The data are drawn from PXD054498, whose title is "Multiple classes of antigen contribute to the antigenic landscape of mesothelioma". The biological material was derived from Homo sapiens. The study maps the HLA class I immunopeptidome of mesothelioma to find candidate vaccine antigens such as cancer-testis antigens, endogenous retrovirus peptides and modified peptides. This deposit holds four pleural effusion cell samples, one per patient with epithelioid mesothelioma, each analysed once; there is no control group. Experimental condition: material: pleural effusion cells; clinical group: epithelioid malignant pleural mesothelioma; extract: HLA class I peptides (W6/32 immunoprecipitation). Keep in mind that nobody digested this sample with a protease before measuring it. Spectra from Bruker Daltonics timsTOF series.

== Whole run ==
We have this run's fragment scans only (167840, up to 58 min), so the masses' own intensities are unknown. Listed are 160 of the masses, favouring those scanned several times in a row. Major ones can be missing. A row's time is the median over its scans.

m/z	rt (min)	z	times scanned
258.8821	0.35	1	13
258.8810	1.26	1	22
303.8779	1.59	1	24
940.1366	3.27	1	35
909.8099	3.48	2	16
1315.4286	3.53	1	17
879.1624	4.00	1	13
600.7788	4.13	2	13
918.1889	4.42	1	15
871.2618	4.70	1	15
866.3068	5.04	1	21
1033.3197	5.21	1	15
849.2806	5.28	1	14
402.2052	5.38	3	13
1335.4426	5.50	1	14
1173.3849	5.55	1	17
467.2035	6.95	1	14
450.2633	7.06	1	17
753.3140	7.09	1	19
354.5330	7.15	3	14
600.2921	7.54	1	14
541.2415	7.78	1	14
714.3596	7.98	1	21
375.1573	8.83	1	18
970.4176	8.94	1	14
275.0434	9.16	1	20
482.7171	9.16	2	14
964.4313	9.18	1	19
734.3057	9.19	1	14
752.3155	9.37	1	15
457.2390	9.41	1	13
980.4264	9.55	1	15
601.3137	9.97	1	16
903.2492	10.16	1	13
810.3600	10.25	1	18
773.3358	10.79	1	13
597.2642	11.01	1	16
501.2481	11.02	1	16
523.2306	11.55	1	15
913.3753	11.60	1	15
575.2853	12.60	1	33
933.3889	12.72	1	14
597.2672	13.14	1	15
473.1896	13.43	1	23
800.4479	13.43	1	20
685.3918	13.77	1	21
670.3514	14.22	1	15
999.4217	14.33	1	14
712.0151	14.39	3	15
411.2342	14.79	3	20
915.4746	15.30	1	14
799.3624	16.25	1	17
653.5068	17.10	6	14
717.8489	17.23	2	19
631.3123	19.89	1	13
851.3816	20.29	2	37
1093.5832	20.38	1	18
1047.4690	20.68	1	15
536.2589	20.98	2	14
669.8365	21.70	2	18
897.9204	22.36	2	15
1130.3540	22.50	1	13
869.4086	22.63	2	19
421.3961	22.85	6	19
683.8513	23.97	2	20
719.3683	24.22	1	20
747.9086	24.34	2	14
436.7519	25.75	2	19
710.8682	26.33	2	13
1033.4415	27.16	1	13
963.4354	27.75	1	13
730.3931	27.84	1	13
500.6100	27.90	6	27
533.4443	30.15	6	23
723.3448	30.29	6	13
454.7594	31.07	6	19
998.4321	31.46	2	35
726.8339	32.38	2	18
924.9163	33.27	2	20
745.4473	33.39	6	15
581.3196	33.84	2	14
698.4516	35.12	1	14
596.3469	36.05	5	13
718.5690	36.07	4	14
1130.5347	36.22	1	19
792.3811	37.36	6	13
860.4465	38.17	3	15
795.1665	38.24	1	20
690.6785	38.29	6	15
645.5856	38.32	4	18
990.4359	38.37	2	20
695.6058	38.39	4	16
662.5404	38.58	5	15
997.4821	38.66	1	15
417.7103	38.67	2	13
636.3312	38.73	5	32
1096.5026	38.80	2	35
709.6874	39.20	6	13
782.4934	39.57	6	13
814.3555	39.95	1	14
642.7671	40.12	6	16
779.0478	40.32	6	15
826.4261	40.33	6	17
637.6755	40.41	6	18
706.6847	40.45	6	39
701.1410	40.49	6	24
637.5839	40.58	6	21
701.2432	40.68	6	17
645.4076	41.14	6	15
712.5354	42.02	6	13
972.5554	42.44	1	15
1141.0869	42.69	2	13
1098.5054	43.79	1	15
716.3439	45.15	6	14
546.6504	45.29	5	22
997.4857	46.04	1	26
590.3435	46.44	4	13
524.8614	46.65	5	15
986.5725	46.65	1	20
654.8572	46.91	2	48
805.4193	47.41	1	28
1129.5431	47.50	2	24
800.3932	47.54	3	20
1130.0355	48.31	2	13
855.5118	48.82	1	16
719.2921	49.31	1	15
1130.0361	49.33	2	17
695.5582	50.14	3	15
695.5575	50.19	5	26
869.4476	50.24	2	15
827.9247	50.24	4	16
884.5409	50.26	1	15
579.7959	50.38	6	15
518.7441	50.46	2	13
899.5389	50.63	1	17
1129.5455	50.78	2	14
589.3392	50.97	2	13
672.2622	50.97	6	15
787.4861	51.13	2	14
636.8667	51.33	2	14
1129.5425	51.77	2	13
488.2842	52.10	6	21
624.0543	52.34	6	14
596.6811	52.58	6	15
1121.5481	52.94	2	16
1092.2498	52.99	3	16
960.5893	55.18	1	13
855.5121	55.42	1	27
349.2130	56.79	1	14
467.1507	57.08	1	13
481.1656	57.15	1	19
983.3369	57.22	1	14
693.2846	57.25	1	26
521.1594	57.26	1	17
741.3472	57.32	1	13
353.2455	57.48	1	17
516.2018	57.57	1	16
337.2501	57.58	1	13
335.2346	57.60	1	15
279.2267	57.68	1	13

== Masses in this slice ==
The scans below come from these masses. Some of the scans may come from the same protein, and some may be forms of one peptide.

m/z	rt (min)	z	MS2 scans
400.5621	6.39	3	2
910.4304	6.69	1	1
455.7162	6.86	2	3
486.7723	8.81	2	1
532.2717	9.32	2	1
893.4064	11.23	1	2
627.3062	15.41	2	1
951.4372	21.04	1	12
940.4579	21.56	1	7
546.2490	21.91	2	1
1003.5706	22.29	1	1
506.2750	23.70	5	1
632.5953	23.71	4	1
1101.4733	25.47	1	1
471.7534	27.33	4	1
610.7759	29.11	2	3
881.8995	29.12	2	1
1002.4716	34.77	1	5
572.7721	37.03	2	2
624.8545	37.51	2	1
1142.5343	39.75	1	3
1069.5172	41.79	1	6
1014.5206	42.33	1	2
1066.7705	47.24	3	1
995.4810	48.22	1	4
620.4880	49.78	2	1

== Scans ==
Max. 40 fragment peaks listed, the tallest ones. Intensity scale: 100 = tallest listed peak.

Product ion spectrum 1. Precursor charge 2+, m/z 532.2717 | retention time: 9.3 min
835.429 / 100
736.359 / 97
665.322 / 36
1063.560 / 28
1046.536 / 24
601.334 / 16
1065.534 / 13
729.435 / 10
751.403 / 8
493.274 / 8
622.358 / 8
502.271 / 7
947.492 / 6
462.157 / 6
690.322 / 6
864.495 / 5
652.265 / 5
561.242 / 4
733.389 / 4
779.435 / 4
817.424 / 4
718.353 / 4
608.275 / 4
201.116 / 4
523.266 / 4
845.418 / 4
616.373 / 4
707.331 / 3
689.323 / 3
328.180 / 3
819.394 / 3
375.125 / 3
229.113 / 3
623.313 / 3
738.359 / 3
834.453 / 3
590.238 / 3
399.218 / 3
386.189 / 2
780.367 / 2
Suggested sequence: DIVAGDMSKK - probable, 90%
From: Lymphocyte-specific protein 1 (LSP1, P33241)
Fragment matches:
201.116: a2
229.113: b2
328.180: b3
375.125: internal-AGDM
399.218: b4
493.274: y4
523.266: prec-H2O++
665.322: y6
718.353: y7-H2O
736.359: y7
817.424: y8-H2O
835.429: y8

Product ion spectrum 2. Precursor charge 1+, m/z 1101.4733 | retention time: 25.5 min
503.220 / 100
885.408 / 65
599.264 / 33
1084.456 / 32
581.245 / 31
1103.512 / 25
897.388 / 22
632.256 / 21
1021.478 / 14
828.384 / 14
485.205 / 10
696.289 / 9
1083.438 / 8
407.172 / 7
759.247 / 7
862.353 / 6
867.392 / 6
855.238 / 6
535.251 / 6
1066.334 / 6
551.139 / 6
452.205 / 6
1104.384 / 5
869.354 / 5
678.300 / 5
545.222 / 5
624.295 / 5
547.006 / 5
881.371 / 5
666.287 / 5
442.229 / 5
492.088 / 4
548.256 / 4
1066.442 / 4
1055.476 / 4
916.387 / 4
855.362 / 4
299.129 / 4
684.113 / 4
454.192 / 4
Suggested sequence: SEGPVEPSNW - confident, 99%
From: YLP motif-containing protein 1 (YLPM1, P49750)
Fragment matches:
299.129: internal-PSN
452.205: b5-H2O
485.205: y4-H2O
503.220: y4
581.245: b6-H2O
599.264: b6
624.295: internal-PVEPSN
632.256: y5
678.300: b7-H2O
828.384: y7
867.392: y8-H2O
885.408: y8
897.388: b9
1084.456: prec-NH3

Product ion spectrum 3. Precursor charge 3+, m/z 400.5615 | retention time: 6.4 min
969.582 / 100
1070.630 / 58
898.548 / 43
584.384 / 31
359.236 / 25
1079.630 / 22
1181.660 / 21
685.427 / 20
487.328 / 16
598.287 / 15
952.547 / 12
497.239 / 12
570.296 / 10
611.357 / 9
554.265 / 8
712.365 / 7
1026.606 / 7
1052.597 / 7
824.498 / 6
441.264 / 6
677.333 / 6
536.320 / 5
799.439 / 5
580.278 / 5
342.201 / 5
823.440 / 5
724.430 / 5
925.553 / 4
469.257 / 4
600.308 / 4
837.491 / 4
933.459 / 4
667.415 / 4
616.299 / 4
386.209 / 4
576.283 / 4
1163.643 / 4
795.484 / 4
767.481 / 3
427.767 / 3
Suggested sequence: ETAGRTPKLAR - confident, 99%
From: Lymphocyte-specific protein 1 (LSP1, P33241)
Fragment matches:
359.236: y3
386.209: internal-TAGR
441.264: y8-NH3++
469.257: b9-NH3++
487.328: y4
497.239: b5-H2O
584.384: y5
598.287: b6-H2O
616.299: b6
667.415: y6-H2O
685.427: y6
823.440: b8-H2O
824.498: y7-NH3
898.548: y8
969.582: y9
1070.630: y10

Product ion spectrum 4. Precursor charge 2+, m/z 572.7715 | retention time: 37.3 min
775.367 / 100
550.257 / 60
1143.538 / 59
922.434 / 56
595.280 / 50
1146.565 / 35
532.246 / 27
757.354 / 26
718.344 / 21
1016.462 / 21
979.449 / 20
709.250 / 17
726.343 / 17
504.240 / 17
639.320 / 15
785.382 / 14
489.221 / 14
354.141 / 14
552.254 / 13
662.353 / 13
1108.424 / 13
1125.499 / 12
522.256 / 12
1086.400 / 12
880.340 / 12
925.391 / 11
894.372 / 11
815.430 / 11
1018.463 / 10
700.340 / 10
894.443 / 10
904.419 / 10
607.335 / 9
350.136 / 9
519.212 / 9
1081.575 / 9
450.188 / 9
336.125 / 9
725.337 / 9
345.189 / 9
Suggested sequence: EHSPVPAGFGF - confident, 99%
From: BRCA1-associated protein (BRAP, Q7Z569)
Fragment matches:
336.125: b3-H2O
354.141: b3
522.256: a5
532.246: b5-H2O
550.257: b5
595.280: y6
700.340: b7-H2O
718.344: b7
757.354: b8-H2O
775.367: b8
894.443: a9
904.419: b9-H2O
922.434: b9
979.449: b10

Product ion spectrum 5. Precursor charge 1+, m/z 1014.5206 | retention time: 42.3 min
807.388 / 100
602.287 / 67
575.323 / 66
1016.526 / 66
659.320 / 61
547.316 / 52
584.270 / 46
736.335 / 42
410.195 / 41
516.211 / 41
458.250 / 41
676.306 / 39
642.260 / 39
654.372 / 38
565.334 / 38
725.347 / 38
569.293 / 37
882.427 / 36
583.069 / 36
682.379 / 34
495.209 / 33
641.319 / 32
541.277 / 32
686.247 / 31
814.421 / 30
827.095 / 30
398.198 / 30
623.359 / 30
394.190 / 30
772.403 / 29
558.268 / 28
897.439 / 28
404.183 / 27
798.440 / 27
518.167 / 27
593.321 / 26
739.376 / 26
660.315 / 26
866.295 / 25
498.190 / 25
Suggested sequence: ELLGPTAQW - confident, 99%
From: Lymphocyte-specific protein 1 (LSP1, P33241)
Fragment matches:
398.198: internal-PTAQ
404.183: y3
584.270: y5-H2O
593.321: b6-H2O
602.287: y5
641.319: y6-H2O
659.320: y6
660.315: y6 isotope
682.379: b7
772.403: y7

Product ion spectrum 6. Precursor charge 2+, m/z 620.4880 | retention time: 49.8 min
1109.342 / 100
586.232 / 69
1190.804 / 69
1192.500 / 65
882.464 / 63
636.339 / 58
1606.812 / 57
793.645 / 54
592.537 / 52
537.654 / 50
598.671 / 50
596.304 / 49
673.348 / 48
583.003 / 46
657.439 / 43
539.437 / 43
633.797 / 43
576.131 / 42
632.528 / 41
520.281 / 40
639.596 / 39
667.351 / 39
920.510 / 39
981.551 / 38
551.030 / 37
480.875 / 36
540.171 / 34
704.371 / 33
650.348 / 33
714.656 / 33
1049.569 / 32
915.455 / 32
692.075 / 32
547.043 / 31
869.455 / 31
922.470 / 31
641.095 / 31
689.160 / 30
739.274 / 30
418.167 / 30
Suggested sequence: unidentified

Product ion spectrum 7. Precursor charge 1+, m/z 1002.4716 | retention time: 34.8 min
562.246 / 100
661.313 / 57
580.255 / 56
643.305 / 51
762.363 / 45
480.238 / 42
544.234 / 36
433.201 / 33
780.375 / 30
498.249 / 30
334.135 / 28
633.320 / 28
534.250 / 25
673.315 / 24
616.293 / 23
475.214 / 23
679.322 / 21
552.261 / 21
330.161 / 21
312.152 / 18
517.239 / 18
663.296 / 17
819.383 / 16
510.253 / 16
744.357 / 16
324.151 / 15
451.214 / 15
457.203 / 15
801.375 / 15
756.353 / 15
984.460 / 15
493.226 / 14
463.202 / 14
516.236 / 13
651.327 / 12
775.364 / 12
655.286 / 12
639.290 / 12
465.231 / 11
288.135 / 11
Suggested sequence: EVTYSVTGF - confident, 99%
From: Unconventional myosin-Ic (MYO1C, O00159)
Fragment matches:
324.151: y3
330.161: b3
451.214: internal-VTYS
465.231: a4
475.214: b4-H2O
493.226: b4
510.253: y5
552.261: a5
562.246: b5-H2O
580.255: b5
651.327: a6
661.313: b6-H2O
673.315: y6
679.322: b6
756.353: y7-H2O
762.363: b7-H2O
780.375: b7
819.383: b8-H2O
984.460: prec-H2O

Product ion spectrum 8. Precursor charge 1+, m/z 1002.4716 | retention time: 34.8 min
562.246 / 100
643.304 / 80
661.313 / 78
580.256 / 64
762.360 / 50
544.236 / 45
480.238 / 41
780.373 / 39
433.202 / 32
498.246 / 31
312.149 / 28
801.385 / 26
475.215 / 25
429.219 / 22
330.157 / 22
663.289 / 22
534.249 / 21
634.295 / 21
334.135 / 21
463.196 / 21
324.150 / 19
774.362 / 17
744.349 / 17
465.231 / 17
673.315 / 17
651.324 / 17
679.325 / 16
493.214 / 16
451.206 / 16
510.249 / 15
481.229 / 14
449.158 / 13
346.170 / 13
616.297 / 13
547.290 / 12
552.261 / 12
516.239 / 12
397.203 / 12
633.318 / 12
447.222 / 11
Same precursor as scan 7 and at about the same time. Recurring here: that scan's b3, b4, b5, b6, b7, y3, y5 and y6.
Suggested sequence: EVTYSVTGF - confident, 99%
From: Unconventional myosin-Ic (MYO1C, O00159)
Fragment matches:
324.150: y3
330.157: b3
465.231: a4
475.215: b4-H2O
493.214: b4
510.249: y5
552.261: a5
562.246: b5-H2O
580.256: b5
651.324: a6
661.313: b6-H2O
673.315: y6
679.325: b6
762.360: b7-H2O
774.362: y7
780.373: b7

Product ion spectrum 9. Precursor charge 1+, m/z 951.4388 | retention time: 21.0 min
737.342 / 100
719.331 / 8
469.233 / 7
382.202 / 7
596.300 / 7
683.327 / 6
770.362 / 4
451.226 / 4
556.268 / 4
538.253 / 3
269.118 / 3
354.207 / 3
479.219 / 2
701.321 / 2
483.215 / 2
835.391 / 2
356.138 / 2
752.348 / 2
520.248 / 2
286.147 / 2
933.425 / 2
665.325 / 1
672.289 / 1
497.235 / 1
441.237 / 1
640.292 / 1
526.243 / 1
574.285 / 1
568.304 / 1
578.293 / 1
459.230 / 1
Suggested sequence: DVPGGGISSY - confident, 99%
From: Ectonucleoside triphosphate diphosphohydrolase 2 (ENTPD2, Q9Y5L3)
Fragment matches:
269.118: y2
356.138: y3
382.202: internal-PGGGI
469.233: y4
483.215: b6
526.243: y5
568.304: a7
578.293: b7-H2O
596.300: b7
640.292: y7
665.325: b8-H2O
683.327: b8
719.331: y8-H2O
737.342: y8
752.348: b9-H2O
770.362: b9
933.425: prec-H2O

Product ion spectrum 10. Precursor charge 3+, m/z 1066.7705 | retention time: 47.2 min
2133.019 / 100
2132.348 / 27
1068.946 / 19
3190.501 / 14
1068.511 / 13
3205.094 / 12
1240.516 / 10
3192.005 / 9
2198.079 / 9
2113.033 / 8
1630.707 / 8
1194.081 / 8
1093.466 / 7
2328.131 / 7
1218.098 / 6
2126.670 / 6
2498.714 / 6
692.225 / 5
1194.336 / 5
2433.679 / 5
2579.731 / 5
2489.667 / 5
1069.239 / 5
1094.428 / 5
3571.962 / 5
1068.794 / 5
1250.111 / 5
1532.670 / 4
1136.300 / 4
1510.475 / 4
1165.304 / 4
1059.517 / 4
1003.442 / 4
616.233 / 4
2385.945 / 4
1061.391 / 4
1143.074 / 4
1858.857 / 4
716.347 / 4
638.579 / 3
Suggested sequence: unassigned

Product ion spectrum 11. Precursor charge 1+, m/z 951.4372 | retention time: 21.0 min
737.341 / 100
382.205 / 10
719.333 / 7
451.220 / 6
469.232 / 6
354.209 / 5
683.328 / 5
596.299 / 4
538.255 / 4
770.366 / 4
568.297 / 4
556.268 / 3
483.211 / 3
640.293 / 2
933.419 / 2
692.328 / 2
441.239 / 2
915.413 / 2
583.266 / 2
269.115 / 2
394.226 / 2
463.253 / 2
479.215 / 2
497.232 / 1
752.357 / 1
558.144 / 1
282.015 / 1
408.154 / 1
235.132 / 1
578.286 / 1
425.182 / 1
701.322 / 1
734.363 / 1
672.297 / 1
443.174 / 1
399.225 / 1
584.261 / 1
Same precursor as scan 9 and at about the same time. The peaks in common include scan 9's b6, b7, b8, b9, y2, y4, y7 and y8.
Suggested sequence: DVPGGGISSY - confident, 99%
From: Ectonucleoside triphosphate diphosphohydrolase 2 (ENTPD2, Q9Y5L3)
Fragment matches:
269.115: y2
382.205: internal-PGGGI
451.220: y4-H2O
469.232: y4
483.211: b6
568.297: a7
578.286: b7-H2O
583.266: y6
584.261: y6 isotope
596.299: b7
640.293: y7
683.328: b8
719.333: y8-H2O
737.341: y8
752.357: b9-H2O
770.366: b9
933.419: prec-H2O

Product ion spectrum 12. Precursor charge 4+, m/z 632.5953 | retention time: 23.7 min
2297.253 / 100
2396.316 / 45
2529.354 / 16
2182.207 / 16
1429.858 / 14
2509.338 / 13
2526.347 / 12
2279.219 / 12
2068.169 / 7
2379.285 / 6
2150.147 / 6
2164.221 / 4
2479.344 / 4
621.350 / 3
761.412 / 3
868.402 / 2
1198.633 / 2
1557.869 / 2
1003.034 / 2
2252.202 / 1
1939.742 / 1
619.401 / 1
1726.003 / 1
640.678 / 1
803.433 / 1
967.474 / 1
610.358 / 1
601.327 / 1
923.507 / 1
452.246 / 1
Suggested sequence: MVDNWRPAQPLKNRQIKASFK - probable, 90%
From: Carbonic anhydrase 2 (CA2, P00918)
Fragment matches:
452.246: y4
610.358: y10++
1198.633: y20++
1429.858: y12
1557.869: y13
1726.003: y15
2068.169: y17
2164.221: y18-H2O
2182.207: y18
2279.219: y19-H2O
2297.253: y19
2379.285: y20-NH3
2396.316: y20

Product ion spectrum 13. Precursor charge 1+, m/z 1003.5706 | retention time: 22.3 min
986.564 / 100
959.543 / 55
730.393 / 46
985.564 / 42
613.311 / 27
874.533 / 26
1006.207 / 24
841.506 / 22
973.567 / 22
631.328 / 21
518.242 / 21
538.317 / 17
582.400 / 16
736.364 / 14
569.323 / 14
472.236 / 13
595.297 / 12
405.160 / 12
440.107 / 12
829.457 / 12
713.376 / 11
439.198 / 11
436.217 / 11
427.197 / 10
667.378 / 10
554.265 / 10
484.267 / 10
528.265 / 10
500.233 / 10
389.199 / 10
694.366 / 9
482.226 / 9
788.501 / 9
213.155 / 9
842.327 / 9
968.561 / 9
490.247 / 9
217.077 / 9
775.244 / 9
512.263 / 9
Suggested sequence: ESSTILVVR - confident, 99%
From: Sperm protein associated with the nucleus on the X chromosome A (SPANXA1, Q9NS26) (or a close relative)
Fragment matches:
213.155: internal-LV
217.077: b2
389.199: internal-SSTI
405.160: b4
490.247: a5
500.233: b5-H2O
518.242: b5
582.400: y5-NH3
613.311: b6-H2O
631.328: b6
730.393: b7
829.457: b8
874.533: y8
985.564: prec-H2O
986.564: prec-NH3

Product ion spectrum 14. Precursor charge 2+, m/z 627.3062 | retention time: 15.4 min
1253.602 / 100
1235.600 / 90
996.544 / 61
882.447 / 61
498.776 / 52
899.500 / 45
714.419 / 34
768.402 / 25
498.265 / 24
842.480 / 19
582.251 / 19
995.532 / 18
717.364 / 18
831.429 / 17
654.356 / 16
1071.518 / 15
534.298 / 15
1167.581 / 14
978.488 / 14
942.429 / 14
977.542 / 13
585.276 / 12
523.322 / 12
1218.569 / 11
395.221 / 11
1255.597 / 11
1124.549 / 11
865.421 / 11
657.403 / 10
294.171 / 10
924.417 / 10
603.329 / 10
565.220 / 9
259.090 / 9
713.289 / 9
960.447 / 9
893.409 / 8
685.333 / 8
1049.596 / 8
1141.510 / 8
Suggested sequence: EEINNMKTKF - confident, 99%
From: BRCA1-associated protein (BRAP, Q7Z569)
Fragment matches:
259.090: b2
294.171: y2
395.221: y3
498.265: y8++
523.322: y4
582.251: b5-H2O
654.356: y5
713.289: b6-H2O
768.402: y6
865.421: y7-NH3
882.447: y7
942.429: b8-H2O
960.447: b8
977.542: y8-H2O
978.488: y8-NH3
995.532: y8
1071.518: b9-NH3
1124.549: y9
1253.602: prec

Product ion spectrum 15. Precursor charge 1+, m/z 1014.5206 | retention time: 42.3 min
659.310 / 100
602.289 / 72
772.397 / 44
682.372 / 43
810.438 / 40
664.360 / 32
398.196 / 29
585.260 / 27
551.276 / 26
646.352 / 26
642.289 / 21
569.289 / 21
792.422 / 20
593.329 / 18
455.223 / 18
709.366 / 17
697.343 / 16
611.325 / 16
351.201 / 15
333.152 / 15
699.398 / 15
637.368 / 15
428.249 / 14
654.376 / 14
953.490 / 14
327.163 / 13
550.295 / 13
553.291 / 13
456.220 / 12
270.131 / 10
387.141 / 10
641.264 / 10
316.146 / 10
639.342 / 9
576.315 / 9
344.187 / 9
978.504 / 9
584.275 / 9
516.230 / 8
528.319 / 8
Same precursor as scan 5 and at about the same time. The peaks in common include that scan's b7, y5, y6 and y7.
Suggested sequence: ELLGPTAQW - confident, 99%
From: Lymphocyte-specific protein 1 (LSP1, P33241)
Fragment matches:
327.163: internal-GPTA
333.152: y2
398.196: internal-PTAQ
584.275: y5-H2O
585.260: y5-NH3
593.329: b6-H2O
602.289: y5
611.325: b6
642.289: y6-NH3
654.376: a7
659.310: y6
664.360: b7-H2O
682.372: b7
772.397: y7
792.422: b8-H2O
810.438: b8

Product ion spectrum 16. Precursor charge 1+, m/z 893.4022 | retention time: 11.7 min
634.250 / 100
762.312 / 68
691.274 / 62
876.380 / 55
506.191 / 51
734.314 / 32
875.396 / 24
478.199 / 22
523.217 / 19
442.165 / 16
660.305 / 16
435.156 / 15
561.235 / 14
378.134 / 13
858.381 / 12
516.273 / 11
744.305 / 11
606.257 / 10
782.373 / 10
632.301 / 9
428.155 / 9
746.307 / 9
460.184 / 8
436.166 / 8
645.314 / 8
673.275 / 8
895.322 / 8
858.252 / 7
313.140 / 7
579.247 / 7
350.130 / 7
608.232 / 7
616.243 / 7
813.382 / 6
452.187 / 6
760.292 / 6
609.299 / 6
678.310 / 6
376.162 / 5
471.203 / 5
Suggested sequence: (pyro)-QHEGAQGAL - confident, 99%
From: Lymphocyte-specific protein 1 (LSP1, P33241)
Fragment matches:
378.134: b3
435.156: b4
436.166: b4 isotope
478.199: a5
506.191: b5
516.273: y6
606.257: a6
616.243: b6-H2O
634.250: b6
645.314: y7
673.275: b7-H2O
691.274: b7
734.314: a8
744.305: b8-H2O
762.312: b8
782.373: y8
875.396: prec-H2O
876.380: prec-NH3

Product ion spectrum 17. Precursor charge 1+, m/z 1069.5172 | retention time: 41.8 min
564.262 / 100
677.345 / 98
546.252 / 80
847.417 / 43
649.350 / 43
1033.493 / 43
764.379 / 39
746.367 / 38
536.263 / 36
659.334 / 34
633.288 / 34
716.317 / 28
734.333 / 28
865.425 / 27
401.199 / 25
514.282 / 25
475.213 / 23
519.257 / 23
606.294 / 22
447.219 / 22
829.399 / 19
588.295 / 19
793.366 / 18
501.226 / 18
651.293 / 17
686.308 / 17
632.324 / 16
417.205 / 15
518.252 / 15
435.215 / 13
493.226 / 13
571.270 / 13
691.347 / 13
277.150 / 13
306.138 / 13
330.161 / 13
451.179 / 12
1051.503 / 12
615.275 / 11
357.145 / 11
Suggested sequence: YLASEISTW - confident, 99%
From: Interleukin enhancer-binding factor 2 (ILF2, Q12905)
Fragment matches:
277.150: b2
306.138: y2
330.161: internal-SEI
401.199: internal-LASE
417.205: b4-H2O
435.215: b4
536.263: a5
546.252: b5-H2O
564.262: b5
649.350: a6
659.334: b6-H2O
677.345: b6
746.367: b7-H2O
764.379: b7
793.366: y7
847.417: b8-H2O
865.425: b8
1051.503: prec-H2O

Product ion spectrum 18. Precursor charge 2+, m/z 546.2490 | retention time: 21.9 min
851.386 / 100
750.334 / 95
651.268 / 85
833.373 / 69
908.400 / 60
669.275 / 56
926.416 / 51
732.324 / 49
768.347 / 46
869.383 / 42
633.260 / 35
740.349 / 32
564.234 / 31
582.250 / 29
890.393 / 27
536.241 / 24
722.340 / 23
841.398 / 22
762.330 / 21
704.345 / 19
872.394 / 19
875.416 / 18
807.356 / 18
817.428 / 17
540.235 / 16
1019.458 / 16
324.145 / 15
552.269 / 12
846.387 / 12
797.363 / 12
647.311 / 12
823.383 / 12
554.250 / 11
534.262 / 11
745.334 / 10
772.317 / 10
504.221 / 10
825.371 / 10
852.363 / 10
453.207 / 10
Suggested sequence: ESIDHSVTGF - confident, 99%
From: Alpha-1,3/1,6-mannosyltransferase ALG2 (ALG2, Q9H553)
Fragment matches:
324.145: y3
453.207: internal-SIDH
554.250: a5
564.234: b5-H2O
582.250: b5
647.311: y6
651.268: b6-H2O
669.275: b6
740.349: a7
750.334: b7-H2O
762.330: y7
768.347: b7
841.398: a8
851.386: b8-H2O
869.383: b8
875.416: y8
908.400: b9-H2O
926.416: b9

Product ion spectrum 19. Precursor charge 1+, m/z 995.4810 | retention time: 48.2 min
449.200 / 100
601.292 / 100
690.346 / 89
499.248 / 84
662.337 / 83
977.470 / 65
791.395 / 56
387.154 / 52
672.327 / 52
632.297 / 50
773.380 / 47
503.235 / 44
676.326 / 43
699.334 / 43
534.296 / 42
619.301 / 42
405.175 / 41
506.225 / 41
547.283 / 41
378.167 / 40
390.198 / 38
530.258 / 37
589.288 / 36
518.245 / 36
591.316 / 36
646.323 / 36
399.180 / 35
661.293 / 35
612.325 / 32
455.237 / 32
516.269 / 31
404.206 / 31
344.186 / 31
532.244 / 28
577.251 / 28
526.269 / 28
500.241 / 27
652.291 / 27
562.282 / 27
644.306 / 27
Suggested sequence: ATFELGATW - confident, 99%
From: Spermine oxidase (SMOX, Q9NWM0)
Fragment matches:
378.167: internal-TFE
390.198: internal-FEL
449.200: b4
534.296: a5
547.283: y5
562.282: b5
591.316: a6
601.292: b6-H2O
619.301: b6
662.337: a7
672.327: b7-H2O
676.326: y6
690.346: b7
773.380: b8-H2O
791.395: b8
977.470: prec-H2O

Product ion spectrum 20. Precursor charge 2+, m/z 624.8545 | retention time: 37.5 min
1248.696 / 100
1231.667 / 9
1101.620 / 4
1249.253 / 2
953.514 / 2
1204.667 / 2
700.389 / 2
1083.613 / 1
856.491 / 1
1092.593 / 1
Suggested sequence: RELSTLRNLF - probable, 90%
From: CCAAT/enhancer-binding protein beta (CEBPB, P17676)
Fragment matches:
700.389: b6
856.491: b7
953.514: b8-NH3
1083.613: b9
1092.593: y9
1248.696: prec

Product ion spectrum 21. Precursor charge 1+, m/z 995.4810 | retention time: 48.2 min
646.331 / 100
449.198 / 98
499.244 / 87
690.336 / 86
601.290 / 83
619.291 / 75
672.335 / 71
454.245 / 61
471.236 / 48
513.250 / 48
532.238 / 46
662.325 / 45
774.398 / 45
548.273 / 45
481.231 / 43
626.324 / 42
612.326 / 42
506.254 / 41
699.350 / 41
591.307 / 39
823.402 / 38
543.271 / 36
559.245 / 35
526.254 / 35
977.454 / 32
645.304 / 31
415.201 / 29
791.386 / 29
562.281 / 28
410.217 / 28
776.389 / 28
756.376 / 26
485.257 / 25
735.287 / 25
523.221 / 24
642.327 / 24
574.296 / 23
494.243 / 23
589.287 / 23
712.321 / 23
Same precursor as scan 19 and at about the same time. Shared peaks include that scan's b4, b5, b7 and b8.
Suggested sequence: ATFELGATW - confident, 99%
From: Spermine oxidase (SMOX, Q9NWM0)
Fragment matches:
449.198: b4
562.281: b5
601.290: b6-H2O
672.335: b7-H2O
690.336: b7
791.386: b8
823.402: y7
977.454: prec-H2O

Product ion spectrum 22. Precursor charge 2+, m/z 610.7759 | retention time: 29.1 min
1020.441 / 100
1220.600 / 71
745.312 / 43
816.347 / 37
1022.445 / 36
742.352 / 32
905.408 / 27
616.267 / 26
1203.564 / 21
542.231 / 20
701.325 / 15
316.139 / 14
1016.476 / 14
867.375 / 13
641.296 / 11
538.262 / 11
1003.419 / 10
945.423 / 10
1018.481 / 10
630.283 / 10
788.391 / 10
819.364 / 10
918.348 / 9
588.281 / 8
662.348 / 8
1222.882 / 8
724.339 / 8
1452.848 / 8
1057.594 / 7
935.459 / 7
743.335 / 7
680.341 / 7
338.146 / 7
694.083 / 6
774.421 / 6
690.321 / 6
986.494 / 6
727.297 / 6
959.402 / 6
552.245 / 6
Suggested sequence: SIDYTVHEAW - confident, 99%
From: Small integral membrane protein 19 (SMIM19, Q96E16)
Fragment matches:
316.139: b3
338.146: internal-HEA
542.231: y4
641.296: y5
724.339: y6-H2O
742.352: y6
905.408: y7
945.423: b8
1016.476: b9
1020.441: y8

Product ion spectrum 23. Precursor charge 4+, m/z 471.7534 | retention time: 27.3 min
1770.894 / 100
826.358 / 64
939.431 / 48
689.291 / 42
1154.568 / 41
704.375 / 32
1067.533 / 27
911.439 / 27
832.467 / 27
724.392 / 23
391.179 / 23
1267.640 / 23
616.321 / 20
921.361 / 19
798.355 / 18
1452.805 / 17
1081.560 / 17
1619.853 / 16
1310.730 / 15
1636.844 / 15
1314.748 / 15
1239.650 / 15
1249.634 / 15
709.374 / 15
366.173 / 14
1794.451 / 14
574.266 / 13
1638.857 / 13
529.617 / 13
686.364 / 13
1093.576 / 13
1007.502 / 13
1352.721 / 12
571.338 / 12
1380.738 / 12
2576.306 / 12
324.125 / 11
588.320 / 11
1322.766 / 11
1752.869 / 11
Suggested sequence: IGEHHLDHLKSLIKED - confident, 99%
From: Intron Large complex component GCFC2 (GCFC2, P16383)
Fragment matches:
324.125: internal-GEH
366.173: internal-HLD
391.179: y3
574.266: b5
686.364: y6-H2O
704.375: y6
724.392: y12++
832.467: y7
911.439: a8
939.431: b8
1239.650: a11
1249.634: b11-H2O
1267.640: b11
1310.730: y11
1352.721: a12
1380.738: b12
1752.869: y15-H2O
1770.894: y15

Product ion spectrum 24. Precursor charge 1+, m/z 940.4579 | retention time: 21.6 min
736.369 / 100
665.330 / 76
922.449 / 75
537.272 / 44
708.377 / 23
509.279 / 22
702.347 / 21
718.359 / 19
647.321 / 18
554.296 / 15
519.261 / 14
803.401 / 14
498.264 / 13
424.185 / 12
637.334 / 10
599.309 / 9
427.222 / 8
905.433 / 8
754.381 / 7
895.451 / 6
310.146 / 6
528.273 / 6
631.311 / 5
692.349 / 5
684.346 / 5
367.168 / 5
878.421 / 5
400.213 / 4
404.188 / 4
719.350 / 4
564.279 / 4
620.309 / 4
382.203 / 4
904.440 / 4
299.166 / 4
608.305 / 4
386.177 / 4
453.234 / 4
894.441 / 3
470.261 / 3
Suggested sequence: HTAGGLQAW - confident, 99%
From: Uroplakin-3b (UPK3B, Q9BT76)
Fragment matches:
299.166: internal-GLQ
310.146: b3
367.168: b4
386.177: y3-H2O
404.188: y3
424.185: b5
509.279: a6
519.261: b6-H2O
537.272: b6
631.311: y6
637.334: a7
647.321: b7-H2O
665.330: b7
702.347: y7
708.377: a8
718.359: b8-H2O
719.350: b8-H2O isotope
736.369: b8
803.401: y8
922.449: prec-H2O

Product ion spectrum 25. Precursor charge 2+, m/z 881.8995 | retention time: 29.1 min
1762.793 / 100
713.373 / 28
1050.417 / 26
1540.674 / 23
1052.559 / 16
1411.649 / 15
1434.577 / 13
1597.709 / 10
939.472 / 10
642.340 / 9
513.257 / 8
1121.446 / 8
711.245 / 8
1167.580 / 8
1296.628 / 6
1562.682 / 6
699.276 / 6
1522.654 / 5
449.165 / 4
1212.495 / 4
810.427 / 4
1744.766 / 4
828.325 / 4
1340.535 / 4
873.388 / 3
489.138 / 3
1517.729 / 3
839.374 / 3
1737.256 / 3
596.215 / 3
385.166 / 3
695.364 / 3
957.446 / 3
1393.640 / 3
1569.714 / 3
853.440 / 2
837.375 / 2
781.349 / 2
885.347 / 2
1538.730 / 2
Suggested sequence: SLKPSEAPELDEDEGF - confident, 99%
From: Lymphocyte-specific protein 1 (LSP1, P33241)
Fragment matches:
385.166: internal-PSEA
449.165: y4-H2O
489.138: internal-DEDE
596.215: y5
642.340: b6
695.364: b7-H2O
699.276: internal-PELDED
711.245: y6
713.373: b7
810.427: b8
873.388: prec-NH3++
939.472: b9
1050.417: y9
1052.559: b10
1121.446: y10
1167.580: b11
1296.628: b12
1393.640: b13-H2O
1411.649: b13
1434.577: y13
1540.674: b14
1562.682: y14
1569.714: a15
1597.709: b15
1762.793: prec

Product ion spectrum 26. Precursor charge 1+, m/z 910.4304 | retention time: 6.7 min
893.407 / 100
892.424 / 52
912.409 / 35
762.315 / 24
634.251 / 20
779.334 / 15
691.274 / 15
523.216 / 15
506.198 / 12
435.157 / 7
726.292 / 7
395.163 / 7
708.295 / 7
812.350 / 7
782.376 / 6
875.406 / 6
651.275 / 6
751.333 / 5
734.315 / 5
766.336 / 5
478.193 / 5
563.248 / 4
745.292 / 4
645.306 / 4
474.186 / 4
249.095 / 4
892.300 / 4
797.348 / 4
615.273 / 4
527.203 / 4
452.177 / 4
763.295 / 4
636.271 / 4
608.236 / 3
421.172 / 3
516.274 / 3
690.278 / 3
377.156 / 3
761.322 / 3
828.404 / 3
Compared with scan 16, the neutral mass is about 17.03 Da heavier. The peaks in common include scan 16's y6, y7 and y8. Moved by the same mass: scan 16's b3 to 395.163, b4 to 452.177, b5 to 523.216, b6 to 651.275, b7 to 708.295.
Suggested sequence: QHEGAQGAL - confident, 99%
From: Lymphocyte-specific protein 1 (LSP1, P33241)
Fragment matches:
395.163: b3
435.157: b4-NH3
452.177: b4
506.198: b5-NH3
516.274: y6
523.216: b5
634.251: b6-NH3
645.306: y7
651.275: b6
690.278: b7-H2O
691.274: b7-NH3
708.295: b7
751.333: a8
761.322: b8-H2O
762.315: b8-NH3
779.334: b8
782.376: y8
892.424: prec-H2O
893.407: prec-NH3

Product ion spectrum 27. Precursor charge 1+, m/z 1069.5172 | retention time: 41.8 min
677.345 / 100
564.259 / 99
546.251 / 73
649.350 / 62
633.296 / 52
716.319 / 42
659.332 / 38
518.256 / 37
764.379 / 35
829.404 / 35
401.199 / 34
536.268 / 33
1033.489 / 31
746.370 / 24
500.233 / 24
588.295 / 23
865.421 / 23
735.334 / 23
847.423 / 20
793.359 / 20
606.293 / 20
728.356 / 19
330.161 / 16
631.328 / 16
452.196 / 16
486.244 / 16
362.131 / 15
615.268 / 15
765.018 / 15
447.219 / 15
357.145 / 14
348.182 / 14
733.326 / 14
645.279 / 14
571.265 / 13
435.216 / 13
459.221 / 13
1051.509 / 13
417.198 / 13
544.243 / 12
The same precursor as scan 17 and at about the same time. Shared peaks include that scan's b4, b5, b6, b7, b8 and y7.
Suggested sequence: YLASEISTW - confident, 99%
From: Interleukin enhancer-binding factor 2 (ILF2, Q12905)
Fragment matches:
330.161: internal-SEI
348.182: b3
401.199: internal-LASE
417.198: b4-H2O
435.216: b4
536.268: a5
546.251: b5-H2O
564.259: b5
649.350: a6
659.332: b6-H2O
677.345: b6
746.370: b7-H2O
764.379: b7
793.359: y7
847.423: b8-H2O
865.421: b8
1051.509: prec-H2O

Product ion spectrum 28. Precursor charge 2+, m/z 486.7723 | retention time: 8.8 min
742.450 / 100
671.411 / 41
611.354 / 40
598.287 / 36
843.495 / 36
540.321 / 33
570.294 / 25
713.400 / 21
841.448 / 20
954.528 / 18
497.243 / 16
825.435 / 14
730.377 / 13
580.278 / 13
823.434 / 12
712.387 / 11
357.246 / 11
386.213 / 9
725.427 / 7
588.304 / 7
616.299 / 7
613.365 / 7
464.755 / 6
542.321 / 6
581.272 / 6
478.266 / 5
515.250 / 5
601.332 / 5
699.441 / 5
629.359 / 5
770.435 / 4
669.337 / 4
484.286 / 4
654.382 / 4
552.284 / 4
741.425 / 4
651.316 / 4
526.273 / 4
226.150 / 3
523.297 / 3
Against scan 3, this peptide measures about 227.13 Da lighter. Shared peaks include that scan's b6. Moved by the same mass: scan 3's y5 to 357.246 (y3 here), y8 to 671.411 (y6 here), y9 to 742.450 (y7 here), y10 to 843.495 (y8 here).
Suggested sequence: ETAGRTPKL - confident, 98%
From: Lymphocyte-specific protein 1 (LSP1, P33241)
Fragment matches:
226.150: internal-PK
357.246: y3
386.213: internal-TAGR
497.243: b5-H2O
515.250: b5
588.304: a6
598.287: b6-H2O
616.299: b6
654.382: y6-NH3
671.411: y6
725.427: y7-NH3
742.450: y7
823.434: b8-H2O
841.448: b8
843.495: y8

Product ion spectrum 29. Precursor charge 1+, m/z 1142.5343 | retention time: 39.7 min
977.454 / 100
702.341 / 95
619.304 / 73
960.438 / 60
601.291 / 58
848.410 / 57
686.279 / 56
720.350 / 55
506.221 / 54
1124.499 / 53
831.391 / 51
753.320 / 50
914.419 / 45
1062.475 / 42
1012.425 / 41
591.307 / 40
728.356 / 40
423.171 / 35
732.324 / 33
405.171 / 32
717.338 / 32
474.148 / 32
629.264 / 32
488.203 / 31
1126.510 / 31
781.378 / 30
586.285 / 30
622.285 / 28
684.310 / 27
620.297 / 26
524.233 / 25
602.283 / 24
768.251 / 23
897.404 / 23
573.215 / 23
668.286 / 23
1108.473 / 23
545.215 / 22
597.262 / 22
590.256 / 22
Suggested sequence: EVYNLTQEF - confident, 99%
From: Spermine oxidase (SMOX, Q9NWM0)
Fragment matches:
405.171: y3-H2O
506.221: b4
524.233: y4
591.307: a5
601.291: b5-H2O
602.283: b5-NH3
619.304: b5
620.297: b5 isotope
702.341: b6-H2O
720.350: b6
831.391: b7-NH3
848.410: b7
914.419: y7
977.454: b8

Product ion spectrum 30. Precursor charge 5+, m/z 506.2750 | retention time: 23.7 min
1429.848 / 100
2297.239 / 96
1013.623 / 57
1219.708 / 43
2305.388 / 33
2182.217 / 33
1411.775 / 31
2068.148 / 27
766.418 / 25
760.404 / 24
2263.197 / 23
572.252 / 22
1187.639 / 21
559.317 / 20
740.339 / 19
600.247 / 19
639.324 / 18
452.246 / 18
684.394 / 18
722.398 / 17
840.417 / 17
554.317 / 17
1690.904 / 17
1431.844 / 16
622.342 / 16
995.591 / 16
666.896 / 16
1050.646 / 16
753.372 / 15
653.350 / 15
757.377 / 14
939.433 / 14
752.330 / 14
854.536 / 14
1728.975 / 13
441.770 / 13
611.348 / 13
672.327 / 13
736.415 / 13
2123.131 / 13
Same neutral mass as scan 12, at another charge and at about the same time. Shared peaks include that scan's y4, y12, y18 and y19.
Suggested sequence: MVDNWRPAQPLKNRQIKASFK - probable, 90%
From: Carbonic anhydrase 2 (CA2, P00918)
Fragment matches:
452.246: y4
572.252: internal-DNWR
666.896: y11++
766.418: y19+++
1219.708: y10
1429.848: y12
2182.217: y18
2297.239: y19

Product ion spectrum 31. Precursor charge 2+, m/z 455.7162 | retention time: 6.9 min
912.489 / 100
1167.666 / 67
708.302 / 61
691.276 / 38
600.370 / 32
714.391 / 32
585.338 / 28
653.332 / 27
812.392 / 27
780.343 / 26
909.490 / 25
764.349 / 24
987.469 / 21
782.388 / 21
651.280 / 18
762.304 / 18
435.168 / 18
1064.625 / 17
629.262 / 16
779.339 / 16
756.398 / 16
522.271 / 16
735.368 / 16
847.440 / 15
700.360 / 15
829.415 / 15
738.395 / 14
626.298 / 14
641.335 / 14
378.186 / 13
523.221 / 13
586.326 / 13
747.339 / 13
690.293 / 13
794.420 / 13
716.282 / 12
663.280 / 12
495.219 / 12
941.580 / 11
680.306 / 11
The same neutral mass as scan 26, in a different charge state and at about the same time. The peaks in common include that scan's b5, b6, b7 and b8.
Suggested sequence: QHEGAQGAL - confident, 99%
From: Lymphocyte-specific protein 1 (LSP1, P33241)
Fragment matches:
523.221: b5
651.280: b6
680.306: a7
690.293: b7-H2O
691.276: b7-NH3
708.302: b7
779.339: b8

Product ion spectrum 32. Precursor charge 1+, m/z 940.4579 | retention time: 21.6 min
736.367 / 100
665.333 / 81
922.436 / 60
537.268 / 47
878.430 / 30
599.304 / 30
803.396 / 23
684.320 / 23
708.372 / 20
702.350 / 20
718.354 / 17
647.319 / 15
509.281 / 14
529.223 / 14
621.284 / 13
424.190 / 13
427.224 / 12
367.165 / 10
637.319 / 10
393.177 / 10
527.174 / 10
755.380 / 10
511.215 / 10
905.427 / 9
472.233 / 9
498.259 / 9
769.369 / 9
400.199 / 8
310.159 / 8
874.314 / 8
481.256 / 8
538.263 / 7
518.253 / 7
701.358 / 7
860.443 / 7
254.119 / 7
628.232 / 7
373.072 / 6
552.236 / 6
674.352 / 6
Same precursor as scan 24 and at about the same time. Recurring here: scan 24's b4, b5, b6, b7, b8, y7 and y8.
Suggested sequence: HTAGGLQAW - confident, 99%
From: Uroplakin-3b (UPK3B, Q9BT76)
Fragment matches:
367.165: b4
424.190: b5
509.281: a6
537.268: b6
538.263: b6 isotope
647.319: b7-H2O
665.333: b7
702.350: y7
708.372: a8
718.354: b8-H2O
736.367: b8
803.396: y8
922.436: prec-H2O

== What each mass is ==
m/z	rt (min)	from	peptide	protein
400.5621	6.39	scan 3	ETAGRTPKLAR	LSP1
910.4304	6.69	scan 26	QHEGAQGAL	LSP1
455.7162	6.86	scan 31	QHEGAQGAL	LSP1
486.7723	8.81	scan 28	ETAGRTPKL	LSP1
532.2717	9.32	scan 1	DIVAGDMSKK	LSP1
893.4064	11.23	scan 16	(pyro)-QHEGAQGAL	LSP1
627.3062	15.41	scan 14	EEINNMKTKF	BRAP
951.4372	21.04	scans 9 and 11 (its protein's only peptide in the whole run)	DVPGGGISSY	ENTPD2 (rests on one peptide)
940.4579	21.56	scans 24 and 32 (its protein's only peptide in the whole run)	HTAGGLQAW	UPK3B (rests on one peptide)
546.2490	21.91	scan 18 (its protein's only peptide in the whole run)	ESIDHSVTGF	ALG2 (rests on one peptide)
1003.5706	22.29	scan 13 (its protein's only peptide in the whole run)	ESSTILVVR	SPANXA1 (or a close relative) (rests on one peptide)
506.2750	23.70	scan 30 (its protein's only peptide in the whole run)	MVDNWRPAQPLKNRQIKASFK	CA2 (rests on one peptide)
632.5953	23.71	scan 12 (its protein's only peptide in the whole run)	MVDNWRPAQPLKNRQIKASFK	CA2 (rests on one peptide)
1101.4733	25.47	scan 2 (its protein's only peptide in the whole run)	SEGPVEPSNW	YLPM1 (rests on one peptide)
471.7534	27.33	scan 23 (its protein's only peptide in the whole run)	IGEHHLDHLKSLIKED	GCFC2 (rests on one peptide)
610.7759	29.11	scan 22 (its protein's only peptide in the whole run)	SIDYTVHEAW	SMIM19 (rests on one peptide)
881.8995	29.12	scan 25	SLKPSEAPELDEDEGF	LSP1
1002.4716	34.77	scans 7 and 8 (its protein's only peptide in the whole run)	EVTYSVTGF	MYO1C (rests on one peptide)
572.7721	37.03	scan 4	EHSPVPAGFGF	BRAP
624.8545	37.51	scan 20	RELSTLRNLF	CEBPB
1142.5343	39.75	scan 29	EVYNLTQEF	SMOX
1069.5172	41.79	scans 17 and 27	YLASEISTW	ILF2
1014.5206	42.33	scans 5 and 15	ELLGPTAQW	LSP1
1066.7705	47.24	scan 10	unknown	-
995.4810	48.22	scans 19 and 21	ATFELGATW	SMOX
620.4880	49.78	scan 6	unknown	-

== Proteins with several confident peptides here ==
- Scans 1, 3, 5, 15, 16, 25, 26, 28 and 31: 6 peptides of Lymphocyte-specific protein 1 (LSP1, P33241). These scans cover residues 15-23, 66-81, 93-101, 239-249 and 285-294 of its 339 residues.
- Scans 4 and 14: 2 peptides of BRCA1-associated protein (BRAP, Q7Z569). These scans cover residues 14-24 and 436-445 of its 592 residues.
- Scans 19, 21 and 29: 2 peptides of Spermine oxidase (SMOX, Q9NWM0). These scans cover residues 72-80 and 145-153 of its 555 residues.